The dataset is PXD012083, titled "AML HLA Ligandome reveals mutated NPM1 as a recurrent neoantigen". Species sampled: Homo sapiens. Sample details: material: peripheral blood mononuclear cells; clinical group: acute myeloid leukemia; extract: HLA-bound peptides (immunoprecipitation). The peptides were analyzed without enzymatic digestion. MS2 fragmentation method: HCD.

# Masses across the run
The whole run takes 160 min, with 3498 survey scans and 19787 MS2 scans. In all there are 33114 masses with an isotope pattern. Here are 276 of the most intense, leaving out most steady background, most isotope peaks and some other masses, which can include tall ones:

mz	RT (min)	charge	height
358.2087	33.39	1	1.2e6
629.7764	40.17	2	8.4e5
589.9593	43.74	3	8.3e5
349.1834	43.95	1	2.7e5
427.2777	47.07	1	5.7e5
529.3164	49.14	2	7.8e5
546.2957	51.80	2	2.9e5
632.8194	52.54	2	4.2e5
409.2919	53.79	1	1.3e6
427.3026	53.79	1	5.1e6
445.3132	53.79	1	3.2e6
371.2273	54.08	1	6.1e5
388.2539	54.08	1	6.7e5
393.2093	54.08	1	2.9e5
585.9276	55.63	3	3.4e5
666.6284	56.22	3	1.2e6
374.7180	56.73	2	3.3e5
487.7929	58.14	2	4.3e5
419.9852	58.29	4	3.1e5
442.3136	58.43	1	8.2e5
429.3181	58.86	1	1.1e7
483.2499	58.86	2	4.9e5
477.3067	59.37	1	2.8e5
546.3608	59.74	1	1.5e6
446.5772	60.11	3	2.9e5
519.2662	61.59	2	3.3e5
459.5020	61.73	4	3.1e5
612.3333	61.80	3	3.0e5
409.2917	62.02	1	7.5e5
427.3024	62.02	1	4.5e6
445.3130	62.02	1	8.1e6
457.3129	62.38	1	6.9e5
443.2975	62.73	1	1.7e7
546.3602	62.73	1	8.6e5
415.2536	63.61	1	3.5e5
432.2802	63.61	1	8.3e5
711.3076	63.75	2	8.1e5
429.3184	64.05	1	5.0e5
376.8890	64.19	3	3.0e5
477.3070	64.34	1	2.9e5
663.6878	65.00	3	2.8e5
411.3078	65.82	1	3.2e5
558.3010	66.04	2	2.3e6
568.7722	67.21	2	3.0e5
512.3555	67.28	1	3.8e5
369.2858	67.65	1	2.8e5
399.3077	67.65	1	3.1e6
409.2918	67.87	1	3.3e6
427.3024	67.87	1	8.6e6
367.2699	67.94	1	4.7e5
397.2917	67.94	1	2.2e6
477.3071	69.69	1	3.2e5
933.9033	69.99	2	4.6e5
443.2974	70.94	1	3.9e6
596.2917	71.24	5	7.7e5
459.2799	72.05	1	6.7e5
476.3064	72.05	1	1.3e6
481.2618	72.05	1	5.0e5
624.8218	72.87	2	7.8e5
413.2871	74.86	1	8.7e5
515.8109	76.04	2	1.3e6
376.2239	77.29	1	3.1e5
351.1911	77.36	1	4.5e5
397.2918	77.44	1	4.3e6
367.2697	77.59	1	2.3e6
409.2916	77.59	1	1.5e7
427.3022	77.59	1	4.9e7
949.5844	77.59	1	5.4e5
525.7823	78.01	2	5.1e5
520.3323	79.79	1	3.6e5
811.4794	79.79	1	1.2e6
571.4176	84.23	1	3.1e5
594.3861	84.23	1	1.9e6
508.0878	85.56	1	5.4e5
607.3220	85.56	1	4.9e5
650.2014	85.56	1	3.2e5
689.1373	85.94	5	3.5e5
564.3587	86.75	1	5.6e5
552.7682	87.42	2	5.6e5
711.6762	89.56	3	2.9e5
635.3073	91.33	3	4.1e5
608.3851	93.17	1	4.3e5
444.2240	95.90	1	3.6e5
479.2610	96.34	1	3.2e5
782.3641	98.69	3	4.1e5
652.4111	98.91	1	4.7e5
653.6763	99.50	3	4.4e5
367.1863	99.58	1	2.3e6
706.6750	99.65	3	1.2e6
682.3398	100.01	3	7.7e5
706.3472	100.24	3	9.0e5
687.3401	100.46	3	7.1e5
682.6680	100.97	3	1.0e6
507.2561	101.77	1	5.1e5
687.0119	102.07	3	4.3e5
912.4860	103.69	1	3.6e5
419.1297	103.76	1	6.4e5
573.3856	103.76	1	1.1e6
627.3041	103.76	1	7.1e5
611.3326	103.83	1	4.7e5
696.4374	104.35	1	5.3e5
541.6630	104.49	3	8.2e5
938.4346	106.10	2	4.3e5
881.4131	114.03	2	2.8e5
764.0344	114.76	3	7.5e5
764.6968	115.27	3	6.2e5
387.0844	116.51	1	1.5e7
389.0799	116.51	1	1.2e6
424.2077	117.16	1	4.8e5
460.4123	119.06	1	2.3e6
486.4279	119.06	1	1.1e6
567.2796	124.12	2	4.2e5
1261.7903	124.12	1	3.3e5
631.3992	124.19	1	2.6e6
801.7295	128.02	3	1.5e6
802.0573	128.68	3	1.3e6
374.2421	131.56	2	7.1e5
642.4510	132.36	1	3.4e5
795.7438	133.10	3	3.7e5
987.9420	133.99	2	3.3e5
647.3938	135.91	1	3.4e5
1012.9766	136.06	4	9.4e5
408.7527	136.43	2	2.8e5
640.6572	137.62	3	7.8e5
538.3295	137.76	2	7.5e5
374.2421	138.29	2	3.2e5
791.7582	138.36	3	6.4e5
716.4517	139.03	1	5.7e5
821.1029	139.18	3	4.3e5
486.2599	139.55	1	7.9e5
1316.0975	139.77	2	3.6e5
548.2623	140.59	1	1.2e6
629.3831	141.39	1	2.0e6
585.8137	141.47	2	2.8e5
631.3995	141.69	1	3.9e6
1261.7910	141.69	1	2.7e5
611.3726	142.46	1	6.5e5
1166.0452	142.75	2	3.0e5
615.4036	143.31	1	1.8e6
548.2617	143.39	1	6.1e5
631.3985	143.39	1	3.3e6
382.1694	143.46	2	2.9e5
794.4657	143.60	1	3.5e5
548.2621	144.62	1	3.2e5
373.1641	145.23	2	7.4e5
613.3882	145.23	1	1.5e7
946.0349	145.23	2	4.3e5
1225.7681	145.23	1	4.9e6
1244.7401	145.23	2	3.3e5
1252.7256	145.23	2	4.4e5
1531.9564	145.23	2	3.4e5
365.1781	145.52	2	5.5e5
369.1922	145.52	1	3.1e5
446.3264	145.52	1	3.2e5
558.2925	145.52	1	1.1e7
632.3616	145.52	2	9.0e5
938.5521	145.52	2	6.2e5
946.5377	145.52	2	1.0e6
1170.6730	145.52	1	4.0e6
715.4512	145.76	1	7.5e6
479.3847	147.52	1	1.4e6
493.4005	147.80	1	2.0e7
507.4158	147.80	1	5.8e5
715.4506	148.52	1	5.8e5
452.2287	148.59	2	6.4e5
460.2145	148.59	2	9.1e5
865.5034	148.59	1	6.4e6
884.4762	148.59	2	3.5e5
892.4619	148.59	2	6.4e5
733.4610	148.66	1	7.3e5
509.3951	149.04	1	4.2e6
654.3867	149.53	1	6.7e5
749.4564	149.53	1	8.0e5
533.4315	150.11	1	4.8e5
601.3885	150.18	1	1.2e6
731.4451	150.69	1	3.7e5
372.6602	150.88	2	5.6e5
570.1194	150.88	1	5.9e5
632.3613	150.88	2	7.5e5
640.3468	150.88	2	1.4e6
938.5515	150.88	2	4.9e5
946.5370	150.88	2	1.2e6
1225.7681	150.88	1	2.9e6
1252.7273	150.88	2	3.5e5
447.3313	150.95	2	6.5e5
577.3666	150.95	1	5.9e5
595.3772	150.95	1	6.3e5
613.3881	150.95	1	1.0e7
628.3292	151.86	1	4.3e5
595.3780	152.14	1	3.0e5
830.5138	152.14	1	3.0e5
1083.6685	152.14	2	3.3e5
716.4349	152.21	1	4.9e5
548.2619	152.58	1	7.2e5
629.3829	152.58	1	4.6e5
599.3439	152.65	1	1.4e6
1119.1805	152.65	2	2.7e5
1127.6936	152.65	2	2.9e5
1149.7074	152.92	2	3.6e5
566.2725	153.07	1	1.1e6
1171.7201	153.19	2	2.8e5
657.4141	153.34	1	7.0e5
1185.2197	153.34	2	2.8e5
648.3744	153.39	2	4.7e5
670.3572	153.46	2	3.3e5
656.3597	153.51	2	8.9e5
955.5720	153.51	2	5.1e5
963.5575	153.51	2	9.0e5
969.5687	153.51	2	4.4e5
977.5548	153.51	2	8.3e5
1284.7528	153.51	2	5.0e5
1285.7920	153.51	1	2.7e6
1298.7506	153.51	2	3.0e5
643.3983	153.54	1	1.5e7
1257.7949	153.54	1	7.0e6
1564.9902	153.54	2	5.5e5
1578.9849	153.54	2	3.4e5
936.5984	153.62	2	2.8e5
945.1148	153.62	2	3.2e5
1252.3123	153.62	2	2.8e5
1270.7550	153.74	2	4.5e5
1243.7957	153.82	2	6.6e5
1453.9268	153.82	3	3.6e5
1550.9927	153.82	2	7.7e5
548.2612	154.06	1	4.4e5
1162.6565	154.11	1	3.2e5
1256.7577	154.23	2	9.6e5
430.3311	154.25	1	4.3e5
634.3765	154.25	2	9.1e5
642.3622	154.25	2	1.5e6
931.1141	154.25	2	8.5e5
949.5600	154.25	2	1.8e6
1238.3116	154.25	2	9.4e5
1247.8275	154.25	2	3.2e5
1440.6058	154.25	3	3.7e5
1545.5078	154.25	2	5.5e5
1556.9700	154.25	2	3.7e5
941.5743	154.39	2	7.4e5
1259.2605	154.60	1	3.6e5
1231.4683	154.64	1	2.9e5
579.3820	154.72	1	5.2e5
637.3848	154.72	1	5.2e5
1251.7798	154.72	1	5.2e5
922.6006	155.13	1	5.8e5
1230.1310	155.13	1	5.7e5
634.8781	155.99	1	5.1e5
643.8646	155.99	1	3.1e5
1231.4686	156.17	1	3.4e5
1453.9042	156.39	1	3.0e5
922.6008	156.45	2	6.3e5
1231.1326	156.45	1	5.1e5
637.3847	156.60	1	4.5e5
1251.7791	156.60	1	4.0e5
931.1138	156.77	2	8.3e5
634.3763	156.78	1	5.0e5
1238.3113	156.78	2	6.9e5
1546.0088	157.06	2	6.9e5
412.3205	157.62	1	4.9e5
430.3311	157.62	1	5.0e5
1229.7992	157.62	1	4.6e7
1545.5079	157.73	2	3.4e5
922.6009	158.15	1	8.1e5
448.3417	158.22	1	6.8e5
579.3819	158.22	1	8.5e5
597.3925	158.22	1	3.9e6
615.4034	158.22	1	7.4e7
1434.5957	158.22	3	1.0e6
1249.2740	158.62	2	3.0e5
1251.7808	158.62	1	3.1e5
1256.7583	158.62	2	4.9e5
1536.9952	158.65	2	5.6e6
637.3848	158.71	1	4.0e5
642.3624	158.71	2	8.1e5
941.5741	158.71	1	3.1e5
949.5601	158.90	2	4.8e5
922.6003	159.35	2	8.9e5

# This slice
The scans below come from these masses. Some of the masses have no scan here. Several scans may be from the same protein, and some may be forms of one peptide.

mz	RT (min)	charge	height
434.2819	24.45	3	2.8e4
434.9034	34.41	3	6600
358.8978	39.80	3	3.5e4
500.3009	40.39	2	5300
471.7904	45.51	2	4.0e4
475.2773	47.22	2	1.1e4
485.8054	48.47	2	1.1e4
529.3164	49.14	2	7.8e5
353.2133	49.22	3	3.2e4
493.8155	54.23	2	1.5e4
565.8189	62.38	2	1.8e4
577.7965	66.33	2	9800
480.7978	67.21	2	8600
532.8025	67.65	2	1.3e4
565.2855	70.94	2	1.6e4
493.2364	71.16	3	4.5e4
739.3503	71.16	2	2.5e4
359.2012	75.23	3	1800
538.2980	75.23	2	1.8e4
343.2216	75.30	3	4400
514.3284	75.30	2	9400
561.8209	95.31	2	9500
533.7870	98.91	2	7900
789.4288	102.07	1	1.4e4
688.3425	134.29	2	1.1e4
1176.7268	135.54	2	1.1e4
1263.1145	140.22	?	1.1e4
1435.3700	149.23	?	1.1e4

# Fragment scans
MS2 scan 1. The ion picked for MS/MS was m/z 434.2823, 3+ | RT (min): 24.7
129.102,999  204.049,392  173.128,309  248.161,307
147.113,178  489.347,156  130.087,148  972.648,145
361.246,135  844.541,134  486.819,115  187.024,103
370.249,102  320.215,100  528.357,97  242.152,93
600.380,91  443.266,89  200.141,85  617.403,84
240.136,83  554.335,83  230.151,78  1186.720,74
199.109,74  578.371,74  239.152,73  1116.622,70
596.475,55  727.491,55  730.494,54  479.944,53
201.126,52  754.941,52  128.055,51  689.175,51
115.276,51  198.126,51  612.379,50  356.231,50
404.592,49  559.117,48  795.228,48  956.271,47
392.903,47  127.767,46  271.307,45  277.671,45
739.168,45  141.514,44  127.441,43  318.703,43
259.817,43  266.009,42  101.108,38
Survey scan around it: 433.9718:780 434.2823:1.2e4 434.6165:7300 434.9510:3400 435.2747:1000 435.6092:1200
Leading candidate: KSIKNIQKITK
Chance of being right: 99%
From: ATP synthase F(1) complex subunit gamma, mitochondrial (ATP5F1C, P36542)
Marked peaks: 147.113 (y1 +K), 248.161 (y2 +T), 361.246 (y3 +I), 489.347 (y4 +K), 617.403 (y5 +Q), 730.494 (y6 +I), 844.541 (y7 +N), 972.648 (y8 +K), 486.819 (y8++), 129.102 (y1-H2O), 130.087 (y1-NH3), 230.151 (y2-H2O), 600.380 (y5-NH3), 578.371 (y10-NH3++), 198.126 (b2-H2O), 199.109 (b2-NH3), 554.335 (b5-NH3), 277.671 (b5-NH3++), 101.108 (a1), 356.231 (internal IKN), 370.249 (internal IQK), 443.266 (internal SIKN)

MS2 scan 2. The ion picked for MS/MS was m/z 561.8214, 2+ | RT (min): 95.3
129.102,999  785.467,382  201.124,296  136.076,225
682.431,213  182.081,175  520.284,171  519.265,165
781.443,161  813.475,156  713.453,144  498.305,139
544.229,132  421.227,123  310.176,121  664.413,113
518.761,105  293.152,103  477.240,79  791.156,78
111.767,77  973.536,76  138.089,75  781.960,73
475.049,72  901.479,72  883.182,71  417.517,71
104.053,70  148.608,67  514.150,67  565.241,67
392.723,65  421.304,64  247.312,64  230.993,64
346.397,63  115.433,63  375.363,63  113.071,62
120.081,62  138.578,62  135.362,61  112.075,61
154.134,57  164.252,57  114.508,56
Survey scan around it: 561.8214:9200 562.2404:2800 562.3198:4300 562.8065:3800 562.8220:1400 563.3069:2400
Leading candidate: EVLRLAMKY
Chance of being right: 99%
From: Protein lyl-1 (LYL1, P12980)
Marked peaks: 182.081 (y1 +Y), 310.176 (y2 +K), 781.443 (y6), 498.305 (b4), 682.431 (b6 +LA), 813.475 (b7 +M), 293.152 (y2-NH3), 664.413 (b6-H2O), 201.124 (a2), 104.053 (Imm-M), 136.076 (Imm-Y)

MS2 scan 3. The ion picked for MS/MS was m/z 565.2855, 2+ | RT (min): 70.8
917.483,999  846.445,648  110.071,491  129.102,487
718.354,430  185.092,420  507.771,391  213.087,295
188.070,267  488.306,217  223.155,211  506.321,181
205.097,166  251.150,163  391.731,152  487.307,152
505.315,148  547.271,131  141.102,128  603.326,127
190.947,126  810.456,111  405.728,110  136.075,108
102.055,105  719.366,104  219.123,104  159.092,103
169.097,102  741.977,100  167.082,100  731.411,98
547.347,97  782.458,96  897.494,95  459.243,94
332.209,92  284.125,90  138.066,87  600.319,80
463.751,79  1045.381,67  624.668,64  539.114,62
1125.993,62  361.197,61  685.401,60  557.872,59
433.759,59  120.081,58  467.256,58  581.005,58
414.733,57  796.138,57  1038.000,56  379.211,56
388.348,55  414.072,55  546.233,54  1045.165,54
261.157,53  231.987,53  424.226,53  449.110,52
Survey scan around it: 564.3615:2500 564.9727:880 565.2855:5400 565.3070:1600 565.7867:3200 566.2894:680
Leading candidate: DPAKDRELW
Chance of being right: 99%
From: Growth arrest-specific protein 7 (GAS7, O60861)
Marked peaks: 205.097 (y1 +W), 603.326 (y4 +REL), 718.354 (y5 +D), 846.445 (y6 +K), 917.483 (y7 +A), 459.243 (y7++), 507.771 (y8++ +P), 213.087 (b2 +DP), 284.125 (b3 +A), 185.092 (a2), 102.055 (Imm-E), 159.092 (Imm-W)

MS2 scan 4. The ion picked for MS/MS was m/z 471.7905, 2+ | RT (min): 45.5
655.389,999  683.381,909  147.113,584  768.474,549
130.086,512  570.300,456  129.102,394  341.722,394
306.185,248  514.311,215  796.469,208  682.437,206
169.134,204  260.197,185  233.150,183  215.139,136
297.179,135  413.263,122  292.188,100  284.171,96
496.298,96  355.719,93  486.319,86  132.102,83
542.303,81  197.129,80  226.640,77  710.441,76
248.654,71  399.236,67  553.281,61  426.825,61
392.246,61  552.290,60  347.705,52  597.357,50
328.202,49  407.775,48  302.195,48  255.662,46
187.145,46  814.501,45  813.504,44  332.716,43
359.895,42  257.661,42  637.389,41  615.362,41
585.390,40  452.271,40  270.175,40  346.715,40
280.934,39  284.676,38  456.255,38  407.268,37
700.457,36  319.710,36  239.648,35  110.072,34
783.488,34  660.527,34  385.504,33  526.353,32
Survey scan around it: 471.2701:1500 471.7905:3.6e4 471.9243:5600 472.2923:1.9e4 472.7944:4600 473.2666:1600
Leading candidate: EIRGGGLLK
Chance of being right: 99%
From: Terminal nucleotidyltransferase 5C (TENT5C, Q5VWP2) (or a close relative)
Marked peaks: 147.113 (y1 +K), 260.197 (y2 +L), 407.268 (y8++), 399.236 (b3 +EIR), 456.255 (b4 +G), 570.300 (b6 +GG), 683.381 (b7 +L), 796.469 (b8 +L), 129.102 (y1-H2O), 130.086 (y1-NH3), 552.290 (b6-H2O), 215.139 (a2), 542.303 (a6), 655.389 (a7), 768.474 (a8)

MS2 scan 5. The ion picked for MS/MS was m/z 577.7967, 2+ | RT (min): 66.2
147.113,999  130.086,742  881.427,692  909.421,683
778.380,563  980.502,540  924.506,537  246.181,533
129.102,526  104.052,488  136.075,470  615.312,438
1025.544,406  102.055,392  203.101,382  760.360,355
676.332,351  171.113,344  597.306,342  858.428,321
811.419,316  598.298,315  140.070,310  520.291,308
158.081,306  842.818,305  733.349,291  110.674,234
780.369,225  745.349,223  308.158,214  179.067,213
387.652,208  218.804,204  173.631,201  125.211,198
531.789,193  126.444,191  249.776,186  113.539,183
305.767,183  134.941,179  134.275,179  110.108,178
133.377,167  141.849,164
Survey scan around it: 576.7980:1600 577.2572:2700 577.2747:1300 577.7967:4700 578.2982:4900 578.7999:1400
Leading candidate: ETLDRYMVK
Chance of being right: 90%
Competing matches: ETLRDYMVK (10%)
The order of two neighbouring residues is in doubt.
From: Parafibromin (CDC73, Q6P1J9)
Marked peaks for the leading candidate: 147.113 (y1 +K), 246.181 (y2 +V), 811.419 (y6), 924.506 (y7 +L), 1025.544 (y8 +T), 615.312 (b5), 308.158 (b5++), 778.380 (b6 +Y), 909.421 (b7 +M), 129.102 (y1-H2O), 130.086 (y1-NH3), 597.306 (b5-H2O), 760.360 (b6-H2O), 102.055 (a1), 203.101 (a2), 881.427 (a7), 104.052 (Imm-M), 136.075 (Imm-Y)

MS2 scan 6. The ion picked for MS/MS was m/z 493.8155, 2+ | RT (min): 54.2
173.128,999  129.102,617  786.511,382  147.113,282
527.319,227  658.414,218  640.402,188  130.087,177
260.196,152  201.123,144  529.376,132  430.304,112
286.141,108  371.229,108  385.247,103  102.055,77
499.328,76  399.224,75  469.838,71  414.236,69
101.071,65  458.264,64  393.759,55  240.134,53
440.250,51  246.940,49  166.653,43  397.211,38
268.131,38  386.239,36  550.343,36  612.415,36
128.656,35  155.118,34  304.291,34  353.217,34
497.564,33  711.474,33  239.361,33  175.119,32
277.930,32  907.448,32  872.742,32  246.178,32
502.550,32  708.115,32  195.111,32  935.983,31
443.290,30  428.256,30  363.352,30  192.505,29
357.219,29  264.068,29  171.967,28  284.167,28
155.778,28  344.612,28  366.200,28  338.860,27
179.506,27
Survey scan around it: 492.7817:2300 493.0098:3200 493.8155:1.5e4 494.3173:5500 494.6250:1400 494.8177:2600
Leading candidate: TVKEVGLLK
Chance of being right: 99%
From: Microtubule-associated protein 4 (MAP4, P27816)
Marked peaks: 147.113 (y1 +K), 260.196 (y2 +L), 430.304 (y4 +GL), 529.376 (y5 +V), 658.414 (y6 +E), 786.511 (y7 +K), 393.759 (y7++), 443.290 (y8++ +V), 201.123 (b2 +TV), 458.264 (b4 +KE), 129.102 (y1-H2O), 130.087 (y1-NH3), 640.402 (y6-H2O), 385.247 (y7-NH3++), 440.250 (b4-H2O), 173.128 (a2), 268.131 (internal EVG-H2O), 286.141 (internal EVG), 399.224 (internal EVGL), 414.236 (internal KEVG), 102.055 (Imm-E)

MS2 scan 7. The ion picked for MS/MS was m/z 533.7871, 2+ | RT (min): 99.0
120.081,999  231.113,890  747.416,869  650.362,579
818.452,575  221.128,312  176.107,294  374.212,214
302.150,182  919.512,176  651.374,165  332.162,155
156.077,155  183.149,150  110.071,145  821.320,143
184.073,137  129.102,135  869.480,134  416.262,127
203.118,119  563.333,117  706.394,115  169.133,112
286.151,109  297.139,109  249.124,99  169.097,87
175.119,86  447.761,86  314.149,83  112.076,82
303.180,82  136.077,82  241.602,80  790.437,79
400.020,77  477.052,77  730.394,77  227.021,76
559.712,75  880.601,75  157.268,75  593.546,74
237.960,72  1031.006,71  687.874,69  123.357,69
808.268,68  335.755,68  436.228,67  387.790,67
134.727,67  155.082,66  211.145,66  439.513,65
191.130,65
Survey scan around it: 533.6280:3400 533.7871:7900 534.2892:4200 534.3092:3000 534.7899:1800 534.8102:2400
Leading candidate: FTAPSFIQR
Chance of being right: 99%
From: Low-density lipoprotein receptor class A domain-containing protein 4 (LDLRAD4, O15165)
Marked peaks: 175.119 (y1 +R), 303.180 (y2 +Q), 416.262 (y3 +I), 563.333 (y4 +F), 650.362 (y5 +S), 747.416 (y6 +P), 374.212 (y6++), 818.452 (y7 +A), 919.512 (y8 +T), 249.124 (b2 +FT), 286.151 (y2-NH3), 730.394 (y6-NH3), 231.113 (b2-H2O), 302.150 (b3-H2O), 221.128 (a2), 169.097 (internal AP), 314.149 (internal PSF-H2O), 332.162 (internal PSF), 120.081 (Imm-F)

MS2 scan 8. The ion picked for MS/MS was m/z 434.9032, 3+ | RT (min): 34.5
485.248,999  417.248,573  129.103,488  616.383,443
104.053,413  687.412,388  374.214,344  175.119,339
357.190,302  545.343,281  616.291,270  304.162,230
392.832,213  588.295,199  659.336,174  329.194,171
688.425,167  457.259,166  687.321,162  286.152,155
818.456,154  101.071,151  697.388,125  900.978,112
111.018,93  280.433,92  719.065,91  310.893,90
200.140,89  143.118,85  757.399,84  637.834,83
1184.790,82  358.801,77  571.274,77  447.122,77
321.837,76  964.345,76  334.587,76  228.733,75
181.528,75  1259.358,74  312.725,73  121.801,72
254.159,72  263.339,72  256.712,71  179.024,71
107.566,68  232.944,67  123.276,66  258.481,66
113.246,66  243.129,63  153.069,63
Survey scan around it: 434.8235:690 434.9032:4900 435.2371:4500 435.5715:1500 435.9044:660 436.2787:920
Leading candidate: REAQMAAKLER
Chance of being right: 99%
From: Stathmin (STMN1, P16949)
Marked peaks: 175.119 (y1 +R), 304.162 (y2 +E), 417.248 (y3 +L), 545.343 (y4 +K), 616.383 (y5 +A), 687.412 (y6 +A), 818.456 (y7 +M), 286.152 (b2 +RE), 357.190 (b3 +A), 485.248 (b4 +Q), 243.129 (b4++), 616.291 (b5 +M), 687.321 (b6 +A), 329.194 (a3), 588.295 (a5), 659.336 (a6), 200.140 (internal AK), 101.071 (Imm-Q), 104.053 (Imm-M)

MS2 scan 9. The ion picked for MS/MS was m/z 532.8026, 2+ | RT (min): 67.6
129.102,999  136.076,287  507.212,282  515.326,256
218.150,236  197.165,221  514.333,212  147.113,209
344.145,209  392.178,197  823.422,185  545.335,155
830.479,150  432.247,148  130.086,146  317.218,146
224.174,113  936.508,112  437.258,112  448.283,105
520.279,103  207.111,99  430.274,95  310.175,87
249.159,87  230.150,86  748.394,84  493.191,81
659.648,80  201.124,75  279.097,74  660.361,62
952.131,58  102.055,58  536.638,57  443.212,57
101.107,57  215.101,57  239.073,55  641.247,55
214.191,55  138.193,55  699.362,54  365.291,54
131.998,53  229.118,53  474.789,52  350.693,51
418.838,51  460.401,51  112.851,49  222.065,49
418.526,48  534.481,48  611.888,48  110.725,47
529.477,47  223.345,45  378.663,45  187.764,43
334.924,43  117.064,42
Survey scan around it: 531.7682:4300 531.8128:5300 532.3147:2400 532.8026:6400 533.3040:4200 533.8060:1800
Leading candidate: KLYDIDVAK
Chance of being right: 99%
From: Large ribosomal subunit protein uL23 (RPL23A, P62750)
Marked peaks: 147.113 (y1 +K), 218.150 (y2 +A), 317.218 (y3 +V), 432.247 (y4 +D), 545.335 (y5 +I), 660.361 (y6 +D), 823.422 (y7 +Y), 936.508 (y8 +L), 520.279 (b4), 748.394 (b6 +ID), 129.102 (y1-H2O), 130.086 (y1-NH3), 201.124 (y2-NH3), 224.174 (b2-H2O), 101.107 (a1), 214.191 (a2), 344.145 (internal DID), 443.212 (internal DIDV), 507.212 (internal YDID), 136.076 (Imm-Y)

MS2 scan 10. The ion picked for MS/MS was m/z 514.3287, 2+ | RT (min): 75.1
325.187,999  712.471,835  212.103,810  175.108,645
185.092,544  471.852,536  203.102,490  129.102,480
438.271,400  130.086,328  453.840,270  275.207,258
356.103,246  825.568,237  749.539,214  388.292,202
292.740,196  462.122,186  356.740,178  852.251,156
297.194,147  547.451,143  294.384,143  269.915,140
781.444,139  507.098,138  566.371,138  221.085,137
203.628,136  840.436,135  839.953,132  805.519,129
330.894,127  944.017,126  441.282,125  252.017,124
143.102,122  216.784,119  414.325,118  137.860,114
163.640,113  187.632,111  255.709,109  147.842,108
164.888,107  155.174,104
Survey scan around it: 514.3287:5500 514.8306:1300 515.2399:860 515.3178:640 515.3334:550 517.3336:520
Leading candidate: TTLPNILKK
Chance of being right: 99%
From: Phospholipase B1, membrane-associated (PLB1, Q6P1J6)
Marked peaks: 275.207 (y2 +KK), 388.292 (y3 +L), 712.471 (y6 +PNI), 356.740 (y6++), 825.568 (y7 +L), 203.102 (b2 +TT), 441.282 (b8++), 129.102 (y1-H2O), 130.086 (y1-NH3), 185.092 (b2-H2O), 175.108 (a2), 325.187 (internal LPN), 438.271 (internal LPNI)

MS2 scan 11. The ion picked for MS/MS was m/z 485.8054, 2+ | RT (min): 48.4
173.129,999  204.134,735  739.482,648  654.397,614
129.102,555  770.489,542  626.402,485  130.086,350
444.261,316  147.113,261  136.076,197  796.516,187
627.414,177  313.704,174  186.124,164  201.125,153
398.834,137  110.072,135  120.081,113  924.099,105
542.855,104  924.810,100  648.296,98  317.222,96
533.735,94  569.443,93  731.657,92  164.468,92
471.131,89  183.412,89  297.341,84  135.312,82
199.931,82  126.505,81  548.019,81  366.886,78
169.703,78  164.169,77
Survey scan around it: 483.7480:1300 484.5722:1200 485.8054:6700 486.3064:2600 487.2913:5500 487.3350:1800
Leading candidate: TVLRPSLGK
Chance of being right: 85%
From: Wee1-like protein kinase 2 (WEE2, P0C1S8)
Marked peaks: 147.113 (y1 +K), 204.134 (y2 +G), 317.222 (y3 +L), 770.489 (y7), 201.125 (b2 +TV), 654.397 (b6), 129.102 (y1-H2O), 130.086 (y1-NH3), 186.124 (y2-H2O), 173.129 (a2), 626.402 (a6)

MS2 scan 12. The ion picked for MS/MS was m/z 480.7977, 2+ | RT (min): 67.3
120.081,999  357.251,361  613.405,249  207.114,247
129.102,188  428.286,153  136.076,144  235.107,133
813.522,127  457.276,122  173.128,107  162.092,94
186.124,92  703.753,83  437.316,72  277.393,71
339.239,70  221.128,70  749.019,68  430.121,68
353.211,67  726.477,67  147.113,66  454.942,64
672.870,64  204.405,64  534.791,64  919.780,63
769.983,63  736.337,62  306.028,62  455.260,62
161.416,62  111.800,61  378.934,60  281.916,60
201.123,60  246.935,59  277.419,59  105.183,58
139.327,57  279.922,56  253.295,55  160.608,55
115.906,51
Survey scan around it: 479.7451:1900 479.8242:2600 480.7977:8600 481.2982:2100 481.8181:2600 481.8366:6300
Leading candidate: FSIGKAPLK
Chance of being right: 99%
From: E3 ubiquitin-protein ligase MYCBP2 (MYCBP2, O75592)
Marked peaks: 147.113 (y1 +K), 357.251 (y3 +PL), 428.286 (y4 +A), 613.405 (y6 +GK), 726.477 (y7 +I), 813.522 (y8 +S), 235.107 (b2 +FS), 129.102 (y1-H2O), 339.239 (y3-H2O), 207.114 (a2), 173.128 (internal SI-CO), 186.124 (internal GK), 201.123 (internal SI), 120.081 (Imm-F)

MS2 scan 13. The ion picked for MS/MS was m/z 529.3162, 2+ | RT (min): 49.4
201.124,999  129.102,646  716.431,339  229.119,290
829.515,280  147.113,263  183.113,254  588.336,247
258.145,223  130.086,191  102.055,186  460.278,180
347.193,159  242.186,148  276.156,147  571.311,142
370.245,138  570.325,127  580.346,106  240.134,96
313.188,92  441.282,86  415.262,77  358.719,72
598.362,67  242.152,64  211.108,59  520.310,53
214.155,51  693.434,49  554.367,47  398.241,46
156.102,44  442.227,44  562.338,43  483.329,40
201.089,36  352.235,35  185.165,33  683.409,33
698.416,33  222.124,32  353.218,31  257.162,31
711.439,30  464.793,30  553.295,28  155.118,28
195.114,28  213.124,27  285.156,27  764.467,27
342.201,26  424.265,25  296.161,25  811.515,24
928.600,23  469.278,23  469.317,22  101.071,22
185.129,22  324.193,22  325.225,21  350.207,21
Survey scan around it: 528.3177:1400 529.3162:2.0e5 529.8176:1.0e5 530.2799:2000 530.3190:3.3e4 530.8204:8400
Leading candidate: EVLKQLAEK
Chance of being right: 99%
From: Stathmin (STMN1, P16949)
Marked peaks: 147.113 (y1 +K), 276.156 (y2 +E), 347.193 (y3 +A), 460.278 (y4 +L), 588.336 (y5 +Q), 716.431 (y6 +K), 358.719 (y6++), 829.515 (y7 +L), 415.262 (y7++), 464.793 (y8++ +V), 229.119 (b2 +EV), 342.201 (b3 +L), 598.362 (b5 +KQ), 711.439 (b6 +L), 129.102 (y1-H2O), 130.086 (y1-NH3), 258.145 (y2-H2O), 570.325 (y5-H2O), 571.311 (y5-NH3), 698.416 (y6-H2O), 350.207 (y6-NH3++), 211.108 (b2-H2O), 324.193 (b3-H2O), 580.346 (b5-H2O), 693.434 (b6-H2O), 764.467 (b7-H2O), 102.055 (a1), 201.124 (a2), 520.310 (parent-H2O++), 185.129 (internal LA), 201.089 (internal AE), 214.155 (internal QL-CO), 242.152 (internal QL), 242.186 (internal LK), 257.162 (internal KQ), 313.188 (internal QLA), 370.245 (internal LKQ), 441.282 (internal KQLA), 442.227 (internal QLAE), 469.317 (internal VLKQ), 483.329 (internal LKQL), 101.071 (Imm-Q)

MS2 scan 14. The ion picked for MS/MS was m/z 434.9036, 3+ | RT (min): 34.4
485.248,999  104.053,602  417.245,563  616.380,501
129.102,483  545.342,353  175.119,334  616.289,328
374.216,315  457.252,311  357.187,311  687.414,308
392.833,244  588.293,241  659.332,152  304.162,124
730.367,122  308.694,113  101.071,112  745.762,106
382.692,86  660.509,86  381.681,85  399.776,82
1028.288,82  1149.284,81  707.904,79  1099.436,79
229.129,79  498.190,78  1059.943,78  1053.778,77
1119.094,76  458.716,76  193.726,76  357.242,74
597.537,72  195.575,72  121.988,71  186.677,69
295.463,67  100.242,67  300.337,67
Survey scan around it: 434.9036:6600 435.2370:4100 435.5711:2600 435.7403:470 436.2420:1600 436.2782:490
Same precursor as scan 8 and at about the same time. The peaks in common include scan 8's b4, b5, y1, y2, y3, y4, y5 and y6.
Leading candidate: REAQMAAKLER
Chance of being right: 99%
From: Stathmin (STMN1, P16949)
Marked peaks: 175.119 (y1 +R), 304.162 (y2 +E), 417.245 (y3 +L), 545.342 (y4 +K), 616.380 (y5 +A), 308.694 (y5++), 687.414 (y6 +A), 357.187 (b3 +REA), 485.248 (b4 +Q), 616.289 (b5 +M), 457.252 (a4), 588.293 (a5), 101.071 (Imm-Q), 104.053 (Imm-M)

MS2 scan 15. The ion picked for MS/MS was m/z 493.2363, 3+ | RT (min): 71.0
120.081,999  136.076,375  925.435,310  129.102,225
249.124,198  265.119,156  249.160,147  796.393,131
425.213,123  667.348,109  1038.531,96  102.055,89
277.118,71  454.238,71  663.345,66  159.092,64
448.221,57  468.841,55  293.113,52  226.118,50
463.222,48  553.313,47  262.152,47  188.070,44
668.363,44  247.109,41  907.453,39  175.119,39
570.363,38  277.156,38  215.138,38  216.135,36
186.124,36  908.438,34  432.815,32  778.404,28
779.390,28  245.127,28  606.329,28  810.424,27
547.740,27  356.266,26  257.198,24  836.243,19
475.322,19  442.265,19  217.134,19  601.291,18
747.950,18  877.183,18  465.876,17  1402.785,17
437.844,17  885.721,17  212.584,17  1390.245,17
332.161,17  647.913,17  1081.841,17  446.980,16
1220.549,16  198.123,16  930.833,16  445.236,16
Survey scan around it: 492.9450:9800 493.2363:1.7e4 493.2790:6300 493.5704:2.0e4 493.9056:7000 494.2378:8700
Leading candidate: FEYIEENKYSR
Chance of being right: 99%
From: Heterogeneous nuclear ribonucleoprotein U (HNRNPU, Q00839)
Marked peaks: 175.119 (y1 +R), 262.152 (y2 +S), 425.213 (y3 +Y), 553.313 (y4 +K), 277.156 (y4++), 667.348 (y5 +N), 796.393 (y6 +E), 925.435 (y7 +E), 463.222 (y7++), 1038.531 (y8 +I), 601.291 (y9++ +Y), 277.118 (b2 +FE), 245.127 (y2-NH3), 249.124 (a2), 265.119 (internal EY-CO), 293.113 (internal EY), 102.055 (Imm-E), 120.081 (Imm-F), 136.076 (Imm-Y)

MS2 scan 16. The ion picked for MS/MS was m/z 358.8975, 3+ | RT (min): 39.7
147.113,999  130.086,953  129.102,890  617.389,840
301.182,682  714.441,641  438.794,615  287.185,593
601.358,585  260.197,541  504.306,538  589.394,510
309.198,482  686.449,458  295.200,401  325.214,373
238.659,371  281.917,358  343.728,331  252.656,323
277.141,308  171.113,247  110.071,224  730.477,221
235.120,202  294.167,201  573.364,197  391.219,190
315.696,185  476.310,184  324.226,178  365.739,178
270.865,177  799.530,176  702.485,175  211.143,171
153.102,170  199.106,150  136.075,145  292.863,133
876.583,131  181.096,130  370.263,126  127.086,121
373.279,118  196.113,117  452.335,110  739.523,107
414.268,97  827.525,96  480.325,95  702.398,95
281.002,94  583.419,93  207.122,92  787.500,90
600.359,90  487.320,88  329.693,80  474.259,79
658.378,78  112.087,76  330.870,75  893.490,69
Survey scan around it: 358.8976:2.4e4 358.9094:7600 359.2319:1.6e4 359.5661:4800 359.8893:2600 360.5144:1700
Leading candidate: TPHRPLILK
Chance of being right: 99%
From: Signal transducer and activator of transcription 2 (STAT2, P52630)
Marked peaks: 147.113 (y1 +K), 260.197 (y2 +L), 373.279 (y3 +I), 583.419 (y5 +PL), 739.523 (y6 +R), 370.263 (y6++), 876.583 (y7 +H), 438.794 (y7++), 292.863 (y7+++), 487.320 (y8++ +P), 325.214 (y8+++), 199.106 (b2 +TP), 702.398 (b6), 129.102 (y1-H2O), 130.086 (y1-NH3), 181.096 (b2-H2O), 474.259 (b4-H2O), 171.113 (a2), 324.226 (internal PLI), 391.219 (internal PHR), 504.306 (internal HRPL), 601.358 (internal PHRPL), 714.441 (internal PHRPLI), 110.071 (Imm-H), 112.087 (Imm-R-NH3)

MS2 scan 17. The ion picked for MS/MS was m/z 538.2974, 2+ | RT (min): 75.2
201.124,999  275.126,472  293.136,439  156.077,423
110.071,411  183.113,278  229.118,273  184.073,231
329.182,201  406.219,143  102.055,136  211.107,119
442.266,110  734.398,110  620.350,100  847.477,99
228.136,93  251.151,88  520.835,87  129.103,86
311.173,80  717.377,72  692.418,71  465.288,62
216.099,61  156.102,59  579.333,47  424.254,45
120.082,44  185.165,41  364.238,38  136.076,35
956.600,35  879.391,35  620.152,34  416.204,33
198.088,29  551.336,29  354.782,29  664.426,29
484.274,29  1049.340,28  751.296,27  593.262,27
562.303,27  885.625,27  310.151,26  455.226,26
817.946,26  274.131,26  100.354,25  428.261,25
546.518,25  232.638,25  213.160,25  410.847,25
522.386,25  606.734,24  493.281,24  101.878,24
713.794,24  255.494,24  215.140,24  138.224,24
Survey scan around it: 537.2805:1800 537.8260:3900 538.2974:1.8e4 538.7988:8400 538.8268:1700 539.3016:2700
Leading candidate: EVLNTLIHH
Chance of being right: 99%
From: F-box/WD repeat-containing protein 11 (FBXW11, Q9UKB1)
Marked peaks: 156.077 (y1 +H), 293.136 (y2 +H), 406.219 (y3 +I), 620.350 (y5 +TL), 734.398 (y6 +N), 847.477 (y7 +L), 229.118 (b2 +EV), 275.126 (y2-H2O), 717.377 (y6-NH3), 211.107 (b2-H2O), 102.055 (a1), 201.124 (a2), 185.165 (internal VL-CO), 198.088 (internal NT-H2O), 213.160 (internal VL), 215.140 (internal TL), 216.099 (internal NT), 228.136 (internal LN), 251.151 (internal IH), 311.173 (internal LNT-H2O), 329.182 (internal LNT), 364.238 (internal LIH), 442.266 (internal LNTL), 110.071 (Imm-H)

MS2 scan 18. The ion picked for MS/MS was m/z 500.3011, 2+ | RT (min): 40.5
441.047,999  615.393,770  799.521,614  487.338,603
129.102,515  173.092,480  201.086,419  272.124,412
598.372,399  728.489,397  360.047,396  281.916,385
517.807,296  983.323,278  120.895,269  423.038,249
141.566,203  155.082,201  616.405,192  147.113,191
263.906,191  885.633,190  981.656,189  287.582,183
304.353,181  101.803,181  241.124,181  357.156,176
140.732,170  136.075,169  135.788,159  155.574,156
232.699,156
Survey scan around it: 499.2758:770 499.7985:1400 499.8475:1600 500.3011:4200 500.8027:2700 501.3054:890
Leading candidate: EAALQAIRK
Chance of being right: 99%
From: Transitional endoplasmic reticulum ATPase (VCP, P55072)
Marked peaks: 147.113 (y1 +K), 487.338 (y4 +AIR), 615.393 (y5 +Q), 728.489 (y6 +L), 799.521 (y7 +A), 201.086 (b2 +EA), 272.124 (b3 +A), 129.102 (y1-H2O), 598.372 (y5-NH3), 173.092 (a2)

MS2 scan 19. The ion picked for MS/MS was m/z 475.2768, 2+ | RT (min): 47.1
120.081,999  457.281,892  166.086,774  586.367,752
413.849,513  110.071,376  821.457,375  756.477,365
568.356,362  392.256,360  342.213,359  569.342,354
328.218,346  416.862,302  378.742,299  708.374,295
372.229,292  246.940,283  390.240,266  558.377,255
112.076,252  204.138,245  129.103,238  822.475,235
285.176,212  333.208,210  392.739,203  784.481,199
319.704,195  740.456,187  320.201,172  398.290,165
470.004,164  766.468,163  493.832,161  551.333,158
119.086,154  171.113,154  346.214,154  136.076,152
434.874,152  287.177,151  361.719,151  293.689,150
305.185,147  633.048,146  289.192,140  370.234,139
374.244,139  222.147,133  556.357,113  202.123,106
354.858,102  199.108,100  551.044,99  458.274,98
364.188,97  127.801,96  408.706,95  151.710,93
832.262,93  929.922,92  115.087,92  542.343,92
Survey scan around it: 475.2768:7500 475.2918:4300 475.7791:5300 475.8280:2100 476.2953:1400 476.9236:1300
Leading candidate: KIRTSPTF
Chance of being right: 98%
From: Large ribosomal subunit protein uL23 (RPL23A, P62750)
Marked peaks: 166.086 (y1 +F), 364.188 (y3 +PT), 708.374 (y6 +RTS), 821.457 (y7 +I), 398.290 (b3 +KIR), 586.367 (b5 +TS), 293.689 (b5++), 342.213 (b6++ +P), 784.481 (b7 +T), 392.739 (b7++), 568.356 (b5-H2O), 569.342 (b5-NH3), 285.176 (b5-NH3++), 333.208 (b6-H2O++), 766.468 (b7-H2O), 558.377 (a5), 756.477 (a7), 458.274 (internal IRTS), 120.081 (Imm-F)

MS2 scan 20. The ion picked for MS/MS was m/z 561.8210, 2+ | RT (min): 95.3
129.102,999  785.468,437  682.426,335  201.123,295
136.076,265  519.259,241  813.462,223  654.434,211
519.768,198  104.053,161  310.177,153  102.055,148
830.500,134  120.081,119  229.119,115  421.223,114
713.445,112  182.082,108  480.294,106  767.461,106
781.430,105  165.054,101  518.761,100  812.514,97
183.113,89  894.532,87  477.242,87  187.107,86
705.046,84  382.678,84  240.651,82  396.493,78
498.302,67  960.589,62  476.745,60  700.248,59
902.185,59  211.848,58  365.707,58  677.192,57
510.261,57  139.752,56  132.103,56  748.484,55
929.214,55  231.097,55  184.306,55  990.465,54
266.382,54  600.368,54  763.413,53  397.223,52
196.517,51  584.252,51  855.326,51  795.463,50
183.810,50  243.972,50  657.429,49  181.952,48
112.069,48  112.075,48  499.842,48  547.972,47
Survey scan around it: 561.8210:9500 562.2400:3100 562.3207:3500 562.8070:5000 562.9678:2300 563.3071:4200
The same precursor as scan 2 and at about the same time. Recurring here: that scan's b4, b6, b7, y1, y2 and y6.
Leading candidate: EVLRLAMKY
Chance of being right: 99%
From: Protein lyl-1 (LYL1, P12980)
Marked peaks: 182.082 (y1 +Y), 310.177 (y2 +K), 781.430 (y6), 894.532 (y7 +L), 229.119 (b2 +EV), 498.302 (b4 +LR), 682.426 (b6 +LA), 813.462 (b7 +M), 480.294 (b4-H2O), 240.651 (b4-H2O++), 795.463 (b7-H2O), 102.055 (a1), 201.123 (a2), 654.434 (a6), 785.468 (a7), 104.053 (Imm-M), 136.076 (Imm-Y)

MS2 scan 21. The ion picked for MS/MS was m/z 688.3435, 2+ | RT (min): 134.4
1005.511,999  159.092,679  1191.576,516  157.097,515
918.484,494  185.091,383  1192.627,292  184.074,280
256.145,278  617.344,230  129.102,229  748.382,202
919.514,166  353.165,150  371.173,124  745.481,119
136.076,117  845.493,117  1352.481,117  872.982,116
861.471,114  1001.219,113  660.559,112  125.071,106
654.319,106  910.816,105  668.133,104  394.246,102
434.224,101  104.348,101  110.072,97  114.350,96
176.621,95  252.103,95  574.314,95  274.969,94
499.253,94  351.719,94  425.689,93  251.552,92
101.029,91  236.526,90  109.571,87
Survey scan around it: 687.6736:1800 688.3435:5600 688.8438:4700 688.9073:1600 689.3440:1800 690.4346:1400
Leading candidate: SPWSGLMALGNSR
Chance of being right: 99%
From: Dolichyl-diphosphooligosaccharide--protein glycosyltransferase subunit STT3B (STT3B, Q8TCJ2)
Marked peaks: 617.344 (y6), 748.382 (y7 +M), 861.471 (y8 +L), 918.484 (y9 +G), 1005.511 (y10 +S), 1191.576 (y11 +W), 185.091 (b2 +SP), 371.173 (b3 +W), 353.165 (b3-H2O), 157.097 (a2), 159.092 (Imm-W)

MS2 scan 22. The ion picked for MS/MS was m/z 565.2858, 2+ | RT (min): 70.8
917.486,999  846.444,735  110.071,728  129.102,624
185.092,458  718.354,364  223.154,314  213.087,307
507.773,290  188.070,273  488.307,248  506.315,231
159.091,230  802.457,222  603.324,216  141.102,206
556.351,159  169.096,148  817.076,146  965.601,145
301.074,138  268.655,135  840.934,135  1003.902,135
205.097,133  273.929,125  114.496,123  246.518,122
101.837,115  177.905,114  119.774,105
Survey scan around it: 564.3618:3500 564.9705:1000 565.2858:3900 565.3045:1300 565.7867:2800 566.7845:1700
The same precursor as scan 3 and at about the same time. Recurring here: scan 3's b2, y1, y4, y5, y6, y7 and y8++.
Leading candidate: DPAKDRELW
Chance of being right: 99%
From: Growth arrest-specific protein 7 (GAS7, O60861)
Marked peaks: 205.097 (y1 +W), 603.324 (y4 +REL), 718.354 (y5 +D), 846.444 (y6 +K), 917.486 (y7 +A), 507.773 (y8++ +P), 213.087 (b2 +DP), 185.092 (a2), 141.102 (internal PA-CO), 169.096 (internal PA), 159.091 (Imm-W)

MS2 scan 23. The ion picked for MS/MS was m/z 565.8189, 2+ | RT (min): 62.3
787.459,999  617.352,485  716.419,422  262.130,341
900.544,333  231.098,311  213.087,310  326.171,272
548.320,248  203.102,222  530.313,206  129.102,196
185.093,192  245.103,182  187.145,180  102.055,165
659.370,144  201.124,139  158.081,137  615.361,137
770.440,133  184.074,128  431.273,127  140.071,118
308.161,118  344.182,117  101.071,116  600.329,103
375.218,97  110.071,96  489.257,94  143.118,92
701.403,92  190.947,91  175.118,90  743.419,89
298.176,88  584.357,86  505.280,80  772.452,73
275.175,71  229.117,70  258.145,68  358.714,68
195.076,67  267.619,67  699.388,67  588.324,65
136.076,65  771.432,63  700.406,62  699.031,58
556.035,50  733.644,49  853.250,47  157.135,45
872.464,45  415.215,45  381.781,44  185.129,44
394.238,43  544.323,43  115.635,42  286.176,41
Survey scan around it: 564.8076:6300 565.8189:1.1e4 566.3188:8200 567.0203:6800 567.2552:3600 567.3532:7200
Leading candidate: ETIAVWRQK
Chance of being right: 99%
From: Probable E3 ubiquitin-protein ligase HERC3 (HERC3, Q15034)
Marked peaks: 275.175 (y2 +QK), 431.273 (y3 +R), 617.352 (y4 +W), 716.419 (y5 +V), 358.714 (y5++), 787.459 (y6 +A), 900.544 (y7 +I), 231.098 (b2 +ET), 344.182 (b3 +I), 415.215 (b4 +A), 129.102 (y1-H2O), 258.145 (y2-NH3), 600.329 (y4-NH3), 699.388 (y5-NH3), 770.440 (y6-NH3), 213.087 (b2-H2O), 326.171 (b3-H2O), 102.055 (a1), 203.102 (a2), 157.135 (internal IA-CO), 185.129 (internal IA), 286.176 (internal TIA), 101.071 (Imm-Q)

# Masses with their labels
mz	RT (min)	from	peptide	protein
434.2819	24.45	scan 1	KSIKNIQKITK	ATP5F1C
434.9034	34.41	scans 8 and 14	REAQMAAKLER	STMN1
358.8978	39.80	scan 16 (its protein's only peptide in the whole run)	TPHRPLILK	STAT2 (rests on one peptide)
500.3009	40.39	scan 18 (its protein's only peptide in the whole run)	EAALQAIRK	VCP (rests on one peptide)
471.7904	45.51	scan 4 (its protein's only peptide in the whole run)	EIRGGGLLK	TENT5C (or a close relative) (rests on one peptide)
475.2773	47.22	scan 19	KIRTSPTF	RPL23A
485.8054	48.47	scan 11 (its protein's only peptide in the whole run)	TVLRPSLGK	WEE2 (rests on one peptide)
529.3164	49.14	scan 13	EVLKQLAEK	STMN1
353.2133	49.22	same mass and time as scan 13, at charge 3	EVLKQLAEK	STMN1
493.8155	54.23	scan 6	TVKEVGLLK	MAP4
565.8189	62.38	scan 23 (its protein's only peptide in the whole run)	ETIAVWRQK	HERC3 (rests on one peptide)
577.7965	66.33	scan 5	ETLDRYMVK	CDC73
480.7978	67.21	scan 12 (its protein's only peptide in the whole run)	FSIGKAPLK	MYCBP2 (rests on one peptide)
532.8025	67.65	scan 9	KLYDIDVAK	RPL23A
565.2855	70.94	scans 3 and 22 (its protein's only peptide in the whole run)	DPAKDRELW	GAS7 (rests on one peptide)
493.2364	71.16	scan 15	FEYIEENKYSR	HNRNPU
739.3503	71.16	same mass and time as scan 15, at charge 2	FEYIEENKYSR	HNRNPU
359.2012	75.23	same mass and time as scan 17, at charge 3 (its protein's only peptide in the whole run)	EVLNTLIHH	FBXW11 (rests on one peptide)
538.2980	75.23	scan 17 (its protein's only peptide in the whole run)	EVLNTLIHH	FBXW11 (rests on one peptide)
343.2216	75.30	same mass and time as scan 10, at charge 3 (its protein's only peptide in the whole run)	TTLPNILKK	PLB1 (rests on one peptide)
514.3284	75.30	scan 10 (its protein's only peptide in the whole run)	TTLPNILKK	PLB1 (rests on one peptide)
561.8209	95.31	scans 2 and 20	EVLRLAMKY	LYL1
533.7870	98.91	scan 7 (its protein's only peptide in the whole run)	FTAPSFIQR	LDLRAD4 (rests on one peptide)
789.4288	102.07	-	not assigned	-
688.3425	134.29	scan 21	SPWSGLMALGNSR	STT3B
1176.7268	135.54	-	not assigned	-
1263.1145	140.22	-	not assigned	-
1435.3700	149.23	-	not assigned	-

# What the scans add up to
- Scans 8, 13 and 14: 2 peptides of Stathmin (STMN1, P16949). These scans cover residues 67-75 and 112-122 of its 149 residues.
- Scans 9 and 19: 2 peptides of Large ribosomal subunit protein uL23 (RPL23A, P62750). These scans cover residues 39-46 and 115-123 of its 156 residues.